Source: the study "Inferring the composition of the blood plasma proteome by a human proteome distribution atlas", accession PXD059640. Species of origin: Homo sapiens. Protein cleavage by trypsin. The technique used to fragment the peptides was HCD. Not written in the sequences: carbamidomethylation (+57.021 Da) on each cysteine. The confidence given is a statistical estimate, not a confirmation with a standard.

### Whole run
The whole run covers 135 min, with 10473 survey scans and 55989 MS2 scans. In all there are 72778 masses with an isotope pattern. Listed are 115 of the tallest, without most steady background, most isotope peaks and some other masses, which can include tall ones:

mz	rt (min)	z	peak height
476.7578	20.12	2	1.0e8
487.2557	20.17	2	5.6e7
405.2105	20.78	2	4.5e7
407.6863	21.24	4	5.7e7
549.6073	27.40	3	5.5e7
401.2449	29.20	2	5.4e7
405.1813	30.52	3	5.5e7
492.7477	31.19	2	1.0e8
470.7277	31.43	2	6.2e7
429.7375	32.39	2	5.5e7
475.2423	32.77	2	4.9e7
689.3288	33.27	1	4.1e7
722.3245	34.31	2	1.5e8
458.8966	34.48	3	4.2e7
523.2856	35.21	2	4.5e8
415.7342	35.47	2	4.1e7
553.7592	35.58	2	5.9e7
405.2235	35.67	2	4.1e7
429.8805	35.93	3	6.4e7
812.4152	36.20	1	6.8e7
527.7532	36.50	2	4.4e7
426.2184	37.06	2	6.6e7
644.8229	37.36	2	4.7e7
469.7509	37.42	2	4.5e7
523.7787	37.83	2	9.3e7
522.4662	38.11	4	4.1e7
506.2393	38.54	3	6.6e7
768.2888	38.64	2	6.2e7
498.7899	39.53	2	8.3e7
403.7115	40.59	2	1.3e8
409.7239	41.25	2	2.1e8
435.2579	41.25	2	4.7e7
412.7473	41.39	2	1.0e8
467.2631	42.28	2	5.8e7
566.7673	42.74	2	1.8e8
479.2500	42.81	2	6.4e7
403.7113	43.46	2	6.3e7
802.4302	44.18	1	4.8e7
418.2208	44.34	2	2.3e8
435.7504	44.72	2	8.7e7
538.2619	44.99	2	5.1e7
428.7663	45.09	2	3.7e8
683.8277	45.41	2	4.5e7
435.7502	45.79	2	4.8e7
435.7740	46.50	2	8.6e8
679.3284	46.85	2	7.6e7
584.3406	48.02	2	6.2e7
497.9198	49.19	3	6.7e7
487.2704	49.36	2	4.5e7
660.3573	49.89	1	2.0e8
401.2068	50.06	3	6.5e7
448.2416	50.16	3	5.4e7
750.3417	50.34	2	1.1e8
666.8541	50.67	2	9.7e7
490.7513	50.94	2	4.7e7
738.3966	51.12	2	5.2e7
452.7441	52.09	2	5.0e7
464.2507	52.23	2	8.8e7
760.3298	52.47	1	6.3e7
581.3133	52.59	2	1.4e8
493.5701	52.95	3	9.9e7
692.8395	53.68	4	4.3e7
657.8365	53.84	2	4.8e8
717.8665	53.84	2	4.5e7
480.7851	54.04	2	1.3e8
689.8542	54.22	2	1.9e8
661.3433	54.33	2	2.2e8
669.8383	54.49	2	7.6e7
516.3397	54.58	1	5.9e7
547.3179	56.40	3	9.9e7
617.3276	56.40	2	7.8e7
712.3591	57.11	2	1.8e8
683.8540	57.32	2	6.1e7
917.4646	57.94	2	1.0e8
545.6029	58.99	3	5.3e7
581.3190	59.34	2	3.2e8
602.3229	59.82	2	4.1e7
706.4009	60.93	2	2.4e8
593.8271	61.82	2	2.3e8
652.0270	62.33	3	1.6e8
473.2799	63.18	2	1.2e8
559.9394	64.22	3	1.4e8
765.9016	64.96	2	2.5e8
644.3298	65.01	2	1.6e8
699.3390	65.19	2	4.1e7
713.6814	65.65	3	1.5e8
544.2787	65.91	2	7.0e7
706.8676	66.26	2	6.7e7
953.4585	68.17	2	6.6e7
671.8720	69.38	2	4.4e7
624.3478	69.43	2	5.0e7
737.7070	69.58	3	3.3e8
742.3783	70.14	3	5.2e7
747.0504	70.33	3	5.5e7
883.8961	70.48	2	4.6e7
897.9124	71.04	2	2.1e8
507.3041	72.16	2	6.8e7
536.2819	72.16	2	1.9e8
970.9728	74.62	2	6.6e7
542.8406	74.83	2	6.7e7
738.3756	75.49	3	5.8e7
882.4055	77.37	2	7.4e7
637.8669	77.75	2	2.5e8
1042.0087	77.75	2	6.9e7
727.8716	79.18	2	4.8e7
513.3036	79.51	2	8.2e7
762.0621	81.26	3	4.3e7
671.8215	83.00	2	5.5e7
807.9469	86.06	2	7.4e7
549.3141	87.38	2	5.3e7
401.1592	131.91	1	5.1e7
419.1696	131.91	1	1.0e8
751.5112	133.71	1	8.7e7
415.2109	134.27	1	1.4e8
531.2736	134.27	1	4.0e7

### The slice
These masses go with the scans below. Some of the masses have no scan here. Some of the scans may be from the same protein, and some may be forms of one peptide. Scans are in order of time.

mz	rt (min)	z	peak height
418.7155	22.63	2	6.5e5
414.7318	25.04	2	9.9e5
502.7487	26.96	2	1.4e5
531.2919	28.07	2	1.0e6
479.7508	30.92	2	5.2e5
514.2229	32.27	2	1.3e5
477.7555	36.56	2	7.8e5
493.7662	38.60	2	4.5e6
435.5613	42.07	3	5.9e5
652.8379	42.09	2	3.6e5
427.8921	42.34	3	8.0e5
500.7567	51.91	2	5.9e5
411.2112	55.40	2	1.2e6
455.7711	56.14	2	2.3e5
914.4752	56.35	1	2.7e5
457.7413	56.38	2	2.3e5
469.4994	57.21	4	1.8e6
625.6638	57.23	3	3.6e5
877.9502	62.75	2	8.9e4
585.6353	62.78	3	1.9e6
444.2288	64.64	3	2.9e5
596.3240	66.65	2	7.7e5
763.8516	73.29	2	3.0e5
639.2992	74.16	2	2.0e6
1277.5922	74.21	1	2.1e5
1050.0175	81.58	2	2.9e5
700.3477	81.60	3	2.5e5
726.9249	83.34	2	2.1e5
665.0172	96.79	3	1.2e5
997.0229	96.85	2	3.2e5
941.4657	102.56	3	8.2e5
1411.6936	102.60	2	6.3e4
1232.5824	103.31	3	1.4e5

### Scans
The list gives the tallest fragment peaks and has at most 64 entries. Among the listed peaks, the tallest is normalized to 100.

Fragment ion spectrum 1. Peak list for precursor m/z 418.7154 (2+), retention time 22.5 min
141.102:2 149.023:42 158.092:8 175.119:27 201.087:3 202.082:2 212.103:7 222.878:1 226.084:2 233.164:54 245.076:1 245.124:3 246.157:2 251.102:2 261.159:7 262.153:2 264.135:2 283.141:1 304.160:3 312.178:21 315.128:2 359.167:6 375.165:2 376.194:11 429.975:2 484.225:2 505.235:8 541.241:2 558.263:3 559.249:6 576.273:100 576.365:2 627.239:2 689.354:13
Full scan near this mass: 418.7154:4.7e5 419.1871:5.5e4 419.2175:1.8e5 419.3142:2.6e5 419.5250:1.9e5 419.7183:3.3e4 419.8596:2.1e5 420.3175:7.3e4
Explained peaks: 175.12 [y1+], 262.15 [y2+], 376.19 [y3+], 505.24 [y4+], 576.27 [y5+], 689.35 [y6+], 261.16 [b2+], 158.09 [y1-NH3+], 245.12 [y2-NH3+], 359.17 [y3-NH3+], 559.25 [y5-NH3+], 233.16 [a2+], 201.09 [internal-AE], 202.08 [internal-NS], 315.13 [internal-AEN]
Suggested sequence: FIAENSR (prob. 99%)
Source protein: Queuosine 5'-phosphate N-glycosylase/hydrolase (QNG1, Q5T6V5)

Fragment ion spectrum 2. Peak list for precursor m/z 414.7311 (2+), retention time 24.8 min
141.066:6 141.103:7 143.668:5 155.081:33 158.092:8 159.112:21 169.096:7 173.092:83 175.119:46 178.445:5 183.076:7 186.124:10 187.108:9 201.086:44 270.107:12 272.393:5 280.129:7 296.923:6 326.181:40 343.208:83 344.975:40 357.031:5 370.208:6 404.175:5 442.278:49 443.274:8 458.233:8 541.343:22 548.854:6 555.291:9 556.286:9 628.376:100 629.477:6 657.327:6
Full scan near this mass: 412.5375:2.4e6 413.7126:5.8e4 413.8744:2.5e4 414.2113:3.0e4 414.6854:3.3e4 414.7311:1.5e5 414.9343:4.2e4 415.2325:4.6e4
Explained peaks: 175.12 [y1+], 343.21 [y3+], 442.28 [y4+], 541.34 [y5+], 628.38 [y6+], 201.09 [b2+], 158.09 [y1-NH3+], 326.18 [y3-NH3+], 370.21 [y7-H2O++], 183.08 [b2-H2O+], 270.11 [b3-H2O+], 173.09 [a2+], 141.10 [internal-PA-CO], 159.11 [internal-SV-CO], 169.10 [internal-PA], 187.11 [internal-SV]
Suggested sequence: AESVVPAR (prob. 99%)
Source protein: Diphosphomevalonate decarboxylase (MVD, P53602)

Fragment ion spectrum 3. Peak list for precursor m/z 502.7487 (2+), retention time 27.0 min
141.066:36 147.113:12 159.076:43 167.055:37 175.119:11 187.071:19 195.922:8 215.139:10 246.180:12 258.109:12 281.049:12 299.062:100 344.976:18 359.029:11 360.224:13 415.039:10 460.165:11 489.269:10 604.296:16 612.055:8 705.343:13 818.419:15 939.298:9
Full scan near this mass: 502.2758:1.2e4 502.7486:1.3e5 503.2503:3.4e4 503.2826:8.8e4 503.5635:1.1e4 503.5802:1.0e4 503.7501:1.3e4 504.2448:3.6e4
Explained peaks: 147.11 [y1+], 246.18 [y2+], 360.22 [y3+], 489.27 [y4+], 604.30 [y5+], 705.34 [y6+], 818.42 [y7+], 187.07 [b2+], 159.08 [a2+], 460.17 [internal-TDEN]
Suggested sequence: GELTDENVK (prob. 99%)
Source protein: Vacuolar protein sorting-associated protein VTA1 homolog (VTA1, Q9NP79)

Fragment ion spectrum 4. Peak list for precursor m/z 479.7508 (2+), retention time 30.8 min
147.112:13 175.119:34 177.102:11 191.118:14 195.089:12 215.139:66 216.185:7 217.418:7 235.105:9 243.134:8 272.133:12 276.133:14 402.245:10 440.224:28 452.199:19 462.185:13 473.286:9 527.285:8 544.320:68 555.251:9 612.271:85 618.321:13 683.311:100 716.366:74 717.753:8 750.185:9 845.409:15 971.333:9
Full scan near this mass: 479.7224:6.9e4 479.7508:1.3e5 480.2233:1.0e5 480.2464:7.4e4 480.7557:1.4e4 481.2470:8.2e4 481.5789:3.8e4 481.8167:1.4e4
Explained peaks: 175.12 [y1+], 402.25 [y3+], 473.29 [y4+], 544.32 [y5+], 716.37 [y7+], 845.41 [y8+], 243.13 [b2+], 272.13 [y2-NH3+], 215.14 [a2+]
Suggested sequence: LEGDAALNR (prob. 99%)
Source protein: Protein SGT1 homolog (SUGT1, Q9Y2Z0)

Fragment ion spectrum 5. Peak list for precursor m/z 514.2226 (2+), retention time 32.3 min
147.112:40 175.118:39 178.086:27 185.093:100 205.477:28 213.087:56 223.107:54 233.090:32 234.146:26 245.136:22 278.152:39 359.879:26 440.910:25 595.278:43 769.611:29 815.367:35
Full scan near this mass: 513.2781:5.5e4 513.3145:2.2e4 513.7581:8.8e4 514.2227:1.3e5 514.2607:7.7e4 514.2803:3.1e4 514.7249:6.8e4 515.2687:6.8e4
Explained peaks: 147.11 [y1+], 278.15 [y2+], 595.28 [y5+], 815.37 [y7+], 213.09 [b2+], 185.09 [a2+]
Suggested sequence: DPGYSTEMK (prob. 75%)
Source protein: Mitochondrial enolase superfamily member 1 (ENOSF1, Q7L5Y1), if the peptide is right

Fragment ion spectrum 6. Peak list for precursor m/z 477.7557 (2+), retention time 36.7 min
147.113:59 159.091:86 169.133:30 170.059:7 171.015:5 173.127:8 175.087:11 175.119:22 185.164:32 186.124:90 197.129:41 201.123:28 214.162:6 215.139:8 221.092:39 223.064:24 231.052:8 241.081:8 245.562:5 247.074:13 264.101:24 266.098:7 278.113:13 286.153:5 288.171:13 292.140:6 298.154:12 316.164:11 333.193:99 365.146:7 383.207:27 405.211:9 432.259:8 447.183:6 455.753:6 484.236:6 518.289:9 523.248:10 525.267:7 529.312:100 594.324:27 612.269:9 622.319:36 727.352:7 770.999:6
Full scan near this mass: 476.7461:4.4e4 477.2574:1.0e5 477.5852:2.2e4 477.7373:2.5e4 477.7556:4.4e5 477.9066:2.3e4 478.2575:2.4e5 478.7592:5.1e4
Explained peaks: 147.11 [y1+], 333.19 [y2+], 432.26 [y3+], 529.31 [y4+], 241.08 [b2+], 523.25 [b5+], 622.32 [b6+], 316.16 [y2-NH3+], 594.32 [a6+], 169.13 [internal-PV-CO], 186.12 [internal-GK], 197.13 [internal-PV], 286.15 [internal-VW], 383.21 [internal-PVW], 159.09 [W immonium]
Suggested sequence: (pyro)-QEGKPVWK (prob. 99%)
Source protein: Mitochondrial enolase superfamily member 1 (ENOSF1, Q7L5Y1)

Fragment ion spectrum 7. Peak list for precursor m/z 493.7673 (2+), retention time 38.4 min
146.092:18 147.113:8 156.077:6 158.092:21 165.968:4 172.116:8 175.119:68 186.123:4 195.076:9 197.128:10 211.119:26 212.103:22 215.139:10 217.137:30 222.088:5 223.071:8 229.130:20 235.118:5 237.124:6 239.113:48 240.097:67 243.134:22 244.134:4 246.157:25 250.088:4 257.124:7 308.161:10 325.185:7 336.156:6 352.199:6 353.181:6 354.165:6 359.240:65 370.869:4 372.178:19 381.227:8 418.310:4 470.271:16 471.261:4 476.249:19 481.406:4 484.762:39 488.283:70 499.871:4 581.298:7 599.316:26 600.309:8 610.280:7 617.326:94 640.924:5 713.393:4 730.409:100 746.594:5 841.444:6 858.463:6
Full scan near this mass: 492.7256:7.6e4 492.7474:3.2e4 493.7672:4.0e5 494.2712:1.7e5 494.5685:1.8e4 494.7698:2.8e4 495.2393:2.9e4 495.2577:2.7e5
Explained peaks: 175.12 [y1+], 246.16 [y2+], 359.24 [y3+], 488.28 [y4+], 617.33 [y5+], 730.41 [y6+], 858.46 [y7+], 257.12 [b2+], 158.09 [y1-NH3+], 470.27 [y4-H2O+], 471.26 [y4-NH3+], 599.32 [y5-H2O+], 841.44 [y7-NH3+], 239.11 [b2-H2O+], 240.10 [b2-NH3+], 352.20 [b3-H2O+], 353.18 [b3-NH3+], 610.28 [b5-H2O+], 229.13 [a2+], 484.76 [precursor-H2O++], 215.14 [internal-LE-CO], 243.13 [internal-LE], 354.17 [internal-LEE-H2O], 372.18 [internal-LEE]
Suggested sequence: QQLEELAR (prob. 99%)
Source protein: Glutathione synthetase (GSS, P48637)

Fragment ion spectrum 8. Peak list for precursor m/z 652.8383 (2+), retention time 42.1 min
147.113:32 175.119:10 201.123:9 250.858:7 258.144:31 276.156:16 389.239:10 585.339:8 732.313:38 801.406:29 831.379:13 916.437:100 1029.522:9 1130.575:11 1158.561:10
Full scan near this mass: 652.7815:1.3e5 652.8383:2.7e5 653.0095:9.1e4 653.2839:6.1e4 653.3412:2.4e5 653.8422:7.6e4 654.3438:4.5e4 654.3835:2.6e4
Explained peaks: 147.11 [y1+], 276.16 [y2+], 389.24 [y3+], 585.34 [b5+], 801.41 [b7+], 916.44 [b8+], 1029.52 [b9+], 1158.56 [b10+], 258.14 [y2-H2O+], 1130.58 [a10+], 201.12 [internal-VT]
Suggested sequence: SRLEVTDDLEK (prob. 99%)
Source protein: Protein phosphatase 1A (PPM1A, P35813)

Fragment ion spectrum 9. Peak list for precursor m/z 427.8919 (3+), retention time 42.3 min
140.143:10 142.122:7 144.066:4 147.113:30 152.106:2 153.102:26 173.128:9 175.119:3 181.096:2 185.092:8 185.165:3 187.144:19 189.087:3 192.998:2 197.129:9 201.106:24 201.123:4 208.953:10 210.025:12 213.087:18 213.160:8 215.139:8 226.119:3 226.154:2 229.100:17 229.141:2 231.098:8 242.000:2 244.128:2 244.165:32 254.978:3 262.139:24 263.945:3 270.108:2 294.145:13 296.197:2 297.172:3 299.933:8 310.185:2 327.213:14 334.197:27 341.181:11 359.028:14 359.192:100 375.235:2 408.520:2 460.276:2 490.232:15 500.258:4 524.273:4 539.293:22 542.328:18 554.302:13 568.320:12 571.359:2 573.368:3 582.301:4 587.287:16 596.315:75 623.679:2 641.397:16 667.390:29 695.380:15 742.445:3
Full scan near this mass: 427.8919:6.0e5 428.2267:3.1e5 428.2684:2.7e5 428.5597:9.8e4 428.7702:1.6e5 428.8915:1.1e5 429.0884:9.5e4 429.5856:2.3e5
Explained peaks: 147.11 [y1+], 262.14 [y2+], 359.19 [y3+], 490.23 [y4+], 587.29 [y5+], 294.15 [y5++], 327.21 [b3+], 539.29 [b5+], 596.32 [b6+], 695.38 [b7+], 244.13 [y2-H2O+], 341.18 [y3-H2O+], 153.10 [b2-H2O+], 310.19 [b3-NH3+], 568.32 [a6+], 667.39 [a7+], 185.09 [internal-PD-CO], 197.13 [internal-VP], 201.11 [internal-PM-CO], 213.09 [internal-PD], 229.10 [internal-PM], 270.11 [internal-PDG]
Suggested sequence: LGRPDGVPMPDK (prob. 99%)
Source protein: Phosphoglycerate kinase 1 (PGK1, P00558) (or a close relative)

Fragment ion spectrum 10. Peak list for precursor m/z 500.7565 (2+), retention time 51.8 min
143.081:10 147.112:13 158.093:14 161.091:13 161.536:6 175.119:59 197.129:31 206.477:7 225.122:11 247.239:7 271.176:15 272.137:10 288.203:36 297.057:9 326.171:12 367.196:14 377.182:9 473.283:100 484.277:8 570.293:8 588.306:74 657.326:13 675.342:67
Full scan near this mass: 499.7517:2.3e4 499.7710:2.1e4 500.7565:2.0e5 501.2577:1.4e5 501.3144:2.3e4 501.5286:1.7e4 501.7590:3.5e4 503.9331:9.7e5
Explained peaks: 175.12 [y1+], 288.20 [y2+], 473.28 [y4+], 588.31 [y5+], 675.34 [y6+], 225.12 [b2+], 326.17 [b3+], 158.09 [y1-NH3+], 271.18 [y2-NH3+], 657.33 [y6-H2O+], 197.13 [a2+]
Suggested sequence: (pyro)-QLTSDGQLR (prob. 99%)
Source protein: Mitochondrial enolase superfamily member 1 (ENOSF1, Q7L5Y1)

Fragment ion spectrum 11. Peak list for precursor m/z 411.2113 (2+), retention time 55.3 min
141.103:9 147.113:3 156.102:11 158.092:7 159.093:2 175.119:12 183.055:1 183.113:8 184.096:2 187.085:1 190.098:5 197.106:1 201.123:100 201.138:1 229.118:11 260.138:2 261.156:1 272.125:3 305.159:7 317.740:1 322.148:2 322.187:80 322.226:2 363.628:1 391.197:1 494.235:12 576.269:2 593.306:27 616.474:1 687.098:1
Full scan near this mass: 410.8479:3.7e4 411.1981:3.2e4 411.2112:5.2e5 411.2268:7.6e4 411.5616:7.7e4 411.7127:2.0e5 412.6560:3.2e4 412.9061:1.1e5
Explained peaks: 175.12 [y1+], 322.19 [y2+], 494.24 [y4+], 593.31 [y5+], 229.12 [b2+], 158.09 [y1-NH3+], 305.16 [y2-NH3+], 201.12 [a2+], 272.13 [internal-VGD]
Suggested sequence: DIVGDFR (prob. 95%)
Source protein: Mitochondrial enolase superfamily member 1 (ENOSF1, Q7L5Y1)

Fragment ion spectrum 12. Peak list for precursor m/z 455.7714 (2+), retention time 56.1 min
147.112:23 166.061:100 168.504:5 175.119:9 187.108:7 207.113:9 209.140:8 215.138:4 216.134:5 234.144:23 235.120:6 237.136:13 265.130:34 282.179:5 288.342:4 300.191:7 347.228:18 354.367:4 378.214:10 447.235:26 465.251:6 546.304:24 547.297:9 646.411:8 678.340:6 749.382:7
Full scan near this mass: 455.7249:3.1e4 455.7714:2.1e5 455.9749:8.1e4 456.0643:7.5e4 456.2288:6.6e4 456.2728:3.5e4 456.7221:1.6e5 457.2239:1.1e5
Explained peaks: 147.11 [y1+], 234.14 [y2+], 347.23 [y3+], 646.41 [y6+], 166.06 [b1+], 265.13 [b2+], 378.21 [b3+], 465.25 [b4+], 216.13 [y2-H2O+], 215.14 [y4-NH3++], 447.24 [b4-H2O+], 546.30 [b5-H2O+], 237.14 [a2+], 187.11 [internal-SV], 282.18 [internal-VLS-H2O], 300.19 [internal-VLS]
Suggested sequence: (fo)-HVLSVLSK (prob. 90%)
Source protein: Glutathione synthetase (GSS, P48637)

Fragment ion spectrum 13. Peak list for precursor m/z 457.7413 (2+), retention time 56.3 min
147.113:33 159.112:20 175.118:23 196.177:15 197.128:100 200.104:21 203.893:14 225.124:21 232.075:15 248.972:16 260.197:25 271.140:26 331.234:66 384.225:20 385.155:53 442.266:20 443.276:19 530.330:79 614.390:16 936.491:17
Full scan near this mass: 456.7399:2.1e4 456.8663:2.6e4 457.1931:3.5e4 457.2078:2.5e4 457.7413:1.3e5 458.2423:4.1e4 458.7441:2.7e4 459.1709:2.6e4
Explained peaks: 147.11 [y1+], 260.20 [y2+], 331.23 [y3+], 530.33 [y5+], 225.12 [b2+], 385.16 [b3+], 442.27 [y4-NH3+], 197.13 [a2+], 200.10 [internal-AQ], 232.08 [internal-CA], 271.14 [internal-AQA], 384.23 [internal-AQAL]
Suggested sequence: (pyro)-QLCAQALK (prob. 99%)
Source protein: Mitochondrial enolase superfamily member 1 (ENOSF1, Q7L5Y1)

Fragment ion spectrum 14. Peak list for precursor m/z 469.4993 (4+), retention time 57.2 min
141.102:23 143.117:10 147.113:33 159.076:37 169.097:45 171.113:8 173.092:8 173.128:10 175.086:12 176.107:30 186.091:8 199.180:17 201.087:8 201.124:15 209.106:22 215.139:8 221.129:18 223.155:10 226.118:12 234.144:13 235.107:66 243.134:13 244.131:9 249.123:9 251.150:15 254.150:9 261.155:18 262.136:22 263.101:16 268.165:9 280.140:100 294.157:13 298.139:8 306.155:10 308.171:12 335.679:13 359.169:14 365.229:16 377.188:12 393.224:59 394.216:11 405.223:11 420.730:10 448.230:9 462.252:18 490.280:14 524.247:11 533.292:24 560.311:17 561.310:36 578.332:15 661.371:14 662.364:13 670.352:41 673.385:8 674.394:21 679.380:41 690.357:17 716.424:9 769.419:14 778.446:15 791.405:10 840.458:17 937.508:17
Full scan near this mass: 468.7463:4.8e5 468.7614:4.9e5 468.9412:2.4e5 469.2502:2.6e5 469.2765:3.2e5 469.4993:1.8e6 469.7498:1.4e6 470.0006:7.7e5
Explained peaks: 147.11 [y1+], 262.14 [y2+], 462.25 [y4+], 533.29 [y5+], 670.35 [y6+], 335.68 [y6++], 769.42 [y7+], 840.46 [y8+], 420.73 [y8++], 937.51 [y9+], 280.14 [b3+], 393.22 [b4+], 490.28 [b5+], 561.31 [b6+], 690.36 [b7+], 448.23 [b13+++], 244.13 [y2-H2O+], 365.23 [a4+], 662.36 [a7+], 268.17 [internal-PAV], 298.14 [internal-PAE], 308.17 [internal-AVH], 405.22 [internal-PAVH]
Suggested sequence: AAHLPAEFTPAVHASLDK (prob. 99%)
Source protein: Hemoglobin subunit alpha (HBA1, P69905) (or a close relative)

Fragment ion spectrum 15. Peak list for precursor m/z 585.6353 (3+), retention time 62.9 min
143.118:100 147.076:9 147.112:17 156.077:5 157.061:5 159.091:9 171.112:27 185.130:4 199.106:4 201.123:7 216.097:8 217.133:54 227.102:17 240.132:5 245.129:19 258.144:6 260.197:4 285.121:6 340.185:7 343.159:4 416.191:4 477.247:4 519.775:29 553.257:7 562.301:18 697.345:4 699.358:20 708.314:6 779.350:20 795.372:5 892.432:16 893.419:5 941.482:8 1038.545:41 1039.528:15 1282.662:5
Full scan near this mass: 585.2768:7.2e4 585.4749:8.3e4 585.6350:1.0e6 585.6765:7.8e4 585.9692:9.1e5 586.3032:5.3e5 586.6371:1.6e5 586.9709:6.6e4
Explained peaks: 147.11 [y1+], 260.20 [y2+], 562.30 [y5+], 699.36 [y6+], 941.48 [y8+], 1038.55 [y9+], 519.78 [y9++], 1282.66 [y11+], 171.11 [b2+], 258.14 [b3+], 697.35 [y12-NH3++], 240.13 [b3-H2O+], 553.26 [b6-NH3+], 143.12 [a2+], 185.13 [internal-AL], 199.11 [internal-PE-CO], 201.12 [internal-IS], 216.10 [internal-SQ], 217.13 [internal-PF-CO], 227.10 [internal-PE], 245.13 [internal-PF], 340.19 [internal-PEL], 477.25 [internal-PELH], 708.31 [internal-PELHCA]
Suggested sequence: GISSQPFPELHCAALK (prob. 99%)
Source protein: 26S proteasome non-ATPase regulatory subunit 5 (PSMD5, Q16401)

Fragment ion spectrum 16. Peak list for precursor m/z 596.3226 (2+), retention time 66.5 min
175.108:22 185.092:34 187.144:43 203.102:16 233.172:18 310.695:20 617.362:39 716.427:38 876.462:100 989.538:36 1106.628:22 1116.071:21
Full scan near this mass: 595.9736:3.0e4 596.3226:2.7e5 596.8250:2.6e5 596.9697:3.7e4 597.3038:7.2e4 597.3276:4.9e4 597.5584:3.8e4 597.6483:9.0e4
Explained peaks: 617.36 [y5+], 716.43 [y6+], 876.46 [y7+], 989.54 [y8+], 203.10 [b2+], 185.09 [b2-H2O+], 175.11 [a2+]
Suggested sequence: TTLCVSILER (prob. 90%)
Source protein: 26S proteasome non-ATPase regulatory subunit 5 (PSMD5, Q16401)

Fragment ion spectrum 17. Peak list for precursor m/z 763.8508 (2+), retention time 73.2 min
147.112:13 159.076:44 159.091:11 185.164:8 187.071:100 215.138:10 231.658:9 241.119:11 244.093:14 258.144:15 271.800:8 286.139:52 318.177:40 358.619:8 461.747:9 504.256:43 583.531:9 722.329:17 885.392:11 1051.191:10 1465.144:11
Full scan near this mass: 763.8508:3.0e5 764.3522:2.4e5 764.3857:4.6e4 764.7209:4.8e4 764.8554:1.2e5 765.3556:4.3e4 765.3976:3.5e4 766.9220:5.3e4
Explained peaks: 147.11 [y1+], 318.18 [y3+], 504.26 [y4+], 722.33 [y6+], 885.39 [y7+], 187.07 [b2+], 286.14 [b3+], 159.08 [a2+], 258.14 [a3+], 244.09 [internal-DQ], 159.09 [W immonium]
Suggested sequence: DAVLDQYSMWGNK (prob. 99%)
Source protein: Ubiquitin carboxyl-terminal hydrolase MINDY-3 (MINDY3, Q9H8M7)

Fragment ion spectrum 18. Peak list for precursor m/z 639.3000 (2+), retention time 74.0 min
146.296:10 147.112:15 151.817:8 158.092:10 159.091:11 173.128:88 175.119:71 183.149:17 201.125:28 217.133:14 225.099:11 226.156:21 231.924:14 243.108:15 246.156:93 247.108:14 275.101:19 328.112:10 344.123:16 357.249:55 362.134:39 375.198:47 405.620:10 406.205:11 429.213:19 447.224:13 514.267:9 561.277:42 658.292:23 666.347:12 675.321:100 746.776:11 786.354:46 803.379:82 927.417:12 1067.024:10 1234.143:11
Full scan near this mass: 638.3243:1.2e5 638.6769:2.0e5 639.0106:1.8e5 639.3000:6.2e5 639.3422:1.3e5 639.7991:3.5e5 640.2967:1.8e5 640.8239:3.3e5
Explained peaks: 175.12 [y1+], 246.16 [y2+], 375.20 [y3+], 561.28 [y4+], 675.32 [y5+], 803.38 [y6+], 275.10 [b2+], 362.13 [b3+], 158.09 [y1-NH3+], 658.29 [y5-NH3+], 786.35 [y6-NH3+], 344.12 [b3-H2O+], 247.11 [a2+], 173.13 [internal-SL-CO], 201.13 [internal-SL], 243.11 [internal-QN], 159.09 [W immonium]
Suggested sequence: (pyro)-QYSLQNWEAR (prob. 99%)
Source protein: Glutathione synthetase (GSS, P48637)

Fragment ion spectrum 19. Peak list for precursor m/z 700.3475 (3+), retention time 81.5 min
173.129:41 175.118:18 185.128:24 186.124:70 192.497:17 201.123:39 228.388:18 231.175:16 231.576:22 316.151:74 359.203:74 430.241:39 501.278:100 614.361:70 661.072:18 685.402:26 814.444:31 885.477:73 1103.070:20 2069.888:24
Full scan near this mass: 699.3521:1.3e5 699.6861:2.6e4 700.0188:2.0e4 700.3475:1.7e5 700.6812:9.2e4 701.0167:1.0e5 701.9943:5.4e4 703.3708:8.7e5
Explained peaks: 175.12 [y1+], 359.20 [y3+], 430.24 [y4+], 501.28 [y5+], 614.36 [y6+], 685.40 [y7+], 814.44 [y8+], 885.48 [y9+], 201.12 [b2+], 316.15 [b3+], 173.13 [a2+], 185.13 [internal-AI]
Suggested sequence: SLDVGEEGDQAIAEALAAPSR (prob. 99%)
Source protein: Glutathione synthetase (GSS, P48637)

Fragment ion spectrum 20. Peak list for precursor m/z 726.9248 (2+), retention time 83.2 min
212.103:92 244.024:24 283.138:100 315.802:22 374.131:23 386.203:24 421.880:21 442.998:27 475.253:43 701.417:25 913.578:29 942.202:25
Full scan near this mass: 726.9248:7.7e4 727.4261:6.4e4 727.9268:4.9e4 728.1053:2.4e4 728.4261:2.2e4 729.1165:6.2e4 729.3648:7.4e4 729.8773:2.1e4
Explained peaks: 475.25 [y4+], 701.42 [y6+], 913.58 [y8+], 386.20 [y3-H2O+], 283.14 [internal-PNA]
Suggested sequence: GSPNALVLLIAQEK (prob. 60%)
Source protein: Glutathione synthetase (GSS, P48637), if the peptide is right

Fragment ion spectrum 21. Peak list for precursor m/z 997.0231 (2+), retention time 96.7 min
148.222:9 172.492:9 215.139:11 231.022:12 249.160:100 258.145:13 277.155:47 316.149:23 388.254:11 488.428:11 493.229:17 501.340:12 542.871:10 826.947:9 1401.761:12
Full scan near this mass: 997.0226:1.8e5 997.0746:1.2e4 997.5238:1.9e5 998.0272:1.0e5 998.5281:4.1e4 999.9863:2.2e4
Explained peaks: 388.25 [y3+], 501.34 [y4+], 1401.76 [y12+], 277.16 [b2+], 493.23 [b4+], 258.15 [y2-NH3+], 249.16 [a2+], 215.14 [internal-IT], 316.15 [internal-TDV]
Suggested sequence: YITDVLTEEDALEILQK (prob. 90%)
Source protein: Mitochondrial enolase superfamily member 1 (ENOSF1, Q7L5Y1)

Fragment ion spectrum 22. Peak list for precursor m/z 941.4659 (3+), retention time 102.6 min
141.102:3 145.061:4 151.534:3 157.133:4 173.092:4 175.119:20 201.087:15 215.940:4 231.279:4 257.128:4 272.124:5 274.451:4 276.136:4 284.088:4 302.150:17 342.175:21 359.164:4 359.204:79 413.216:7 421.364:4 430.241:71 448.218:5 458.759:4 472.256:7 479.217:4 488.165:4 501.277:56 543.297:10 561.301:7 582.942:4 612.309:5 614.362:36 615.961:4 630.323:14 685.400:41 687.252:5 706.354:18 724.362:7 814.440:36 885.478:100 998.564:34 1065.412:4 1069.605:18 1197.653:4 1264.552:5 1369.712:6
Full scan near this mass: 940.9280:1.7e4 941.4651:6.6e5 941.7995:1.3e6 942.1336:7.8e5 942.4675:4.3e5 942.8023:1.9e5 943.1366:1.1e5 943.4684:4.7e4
Compared with scan 19, this peptide measures about 723.36 Da heavier. The peaks in common include that scan's y1+, y3+, y4+, y5+, y6+, y7+, y8+ and y9+.
Explained peaks: 175.12 [y1+], 359.20 [y3+], 430.24 [y4+], 501.28 [y5+], 614.36 [y6+], 685.40 [y7+], 814.44 [y8+], 885.48 [y9+], 998.56 [y10+], 1069.61 [y11+], 1197.65 [y12+], 1369.71 [y14+], 173.09 [b2+], 448.22 [b5+], 561.30 [b6+], 724.36 [b7+], 342.18 [y3-NH3+], 413.22 [y4-NH3+], 302.15 [b3-H2O+], 543.30 [b6-H2O+], 706.35 [b7-H2O+], 201.09 [internal-AE], 272.12 [internal-DVG], 276.14 [internal-FAG], 479.22 [internal-YSLD]
Suggested sequence: ATFAGLYSLDVGEEGDQAIAEALAAPSR (prob. 99%)
Source protein: Glutathione synthetase (GSS, P48637)

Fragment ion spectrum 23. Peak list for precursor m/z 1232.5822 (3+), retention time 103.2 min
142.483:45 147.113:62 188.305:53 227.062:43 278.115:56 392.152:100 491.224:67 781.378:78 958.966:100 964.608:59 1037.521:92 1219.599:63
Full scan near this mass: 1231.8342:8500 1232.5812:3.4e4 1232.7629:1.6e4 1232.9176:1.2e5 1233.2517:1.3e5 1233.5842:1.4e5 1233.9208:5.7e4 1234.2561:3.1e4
Explained peaks: 147.11 [y1+], 781.38 [y7+], 958.97 [y18++], 278.12 [b2+], 392.15 [b3+], 491.22 [b4+]
Suggested sequence: NYNVPYEPDSVVMAEAPPGVETDLIDVGFTDDVK (prob. 60%)
Source protein: IST1 homolog (IST1, P53990), if the peptide is right

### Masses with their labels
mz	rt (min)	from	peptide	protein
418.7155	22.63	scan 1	FIAENSR	QNG1
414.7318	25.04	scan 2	AESVVPAR	MVD
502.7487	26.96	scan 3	GELTDENVK	VTA1
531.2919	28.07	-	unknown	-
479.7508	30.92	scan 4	LEGDAALNR	SUGT1
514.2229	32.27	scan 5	DPGYSTEMK (uncertain)	ENOSF1, if the peptide is right
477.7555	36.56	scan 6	(pyro)-QEGKPVWK	ENOSF1
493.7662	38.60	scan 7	QQLEELAR	GSS
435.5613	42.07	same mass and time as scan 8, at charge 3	SRLEVTDDLEK	PPM1A
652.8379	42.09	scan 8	SRLEVTDDLEK	PPM1A
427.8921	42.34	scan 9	LGRPDGVPMPDK	PGK1 (or a close relative)
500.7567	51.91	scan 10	(pyro)-QLTSDGQLR	ENOSF1
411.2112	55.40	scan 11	DIVGDFR	ENOSF1
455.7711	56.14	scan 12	(fo)-HVLSVLSK	GSS
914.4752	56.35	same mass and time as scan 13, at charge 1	(pyro)-QLCAQALK	ENOSF1
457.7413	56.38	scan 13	(pyro)-QLCAQALK	ENOSF1
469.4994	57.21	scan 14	AAHLPAEFTPAVHASLDK	HBA1 (or a close relative)
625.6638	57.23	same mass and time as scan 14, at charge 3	AAHLPAEFTPAVHASLDK	HBA1 (or a close relative)
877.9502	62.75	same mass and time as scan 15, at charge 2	GISSQPFPELHCAALK	PSMD5
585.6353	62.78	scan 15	GISSQPFPELHCAALK	PSMD5
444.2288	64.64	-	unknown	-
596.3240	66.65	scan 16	TTLCVSILER	PSMD5
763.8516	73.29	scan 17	DAVLDQYSMWGNK	MINDY3
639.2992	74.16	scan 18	(pyro)-QYSLQNWEAR	GSS
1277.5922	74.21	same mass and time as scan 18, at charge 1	(pyro)-QYSLQNWEAR	GSS
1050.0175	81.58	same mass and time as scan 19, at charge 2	SLDVGEEGDQAIAEALAAPSR	GSS
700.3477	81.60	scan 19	SLDVGEEGDQAIAEALAAPSR	GSS
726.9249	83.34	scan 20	GSPNALVLLIAQEK (uncertain)	GSS, if the peptide is right
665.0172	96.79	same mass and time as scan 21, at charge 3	YITDVLTEEDALEILQK	ENOSF1
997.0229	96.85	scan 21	YITDVLTEEDALEILQK	ENOSF1
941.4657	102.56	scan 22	ATFAGLYSLDVGEEGDQAIAEALAAPSR	GSS
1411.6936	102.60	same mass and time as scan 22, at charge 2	ATFAGLYSLDVGEEGDQAIAEALAAPSR	GSS
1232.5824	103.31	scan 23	NYNVPYEPDSVVMAEAPPGVETDLIDVGFTDDVK (uncertain)	IST1, if the peptide is right

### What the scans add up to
- Scans 6, 10, 11, 13 and 21: 5 peptides of Mitochondrial enolase superfamily member 1 (ENOSF1, Q7L5Y1). These scans cover residues 83-89, 94-102, 129-136, 154-170 and 206-213 of its 443 residues. Scan 5 may belong here too.
- Scans 7, 12, 18, 19 and 22: 5 peptides of Glutathione synthetase (GSS, P48637). These scans cover residues 13-20, 165-172, 274-283 and 333-360 of its 474 residues. Scan 20 may belong here too.
- Scans 15 and 16: 2 peptides of 26S proteasome non-ATPase regulatory subunit 5 (PSMD5, Q16401). These scans cover residues 61-70 and 401-416 of its 504 residues.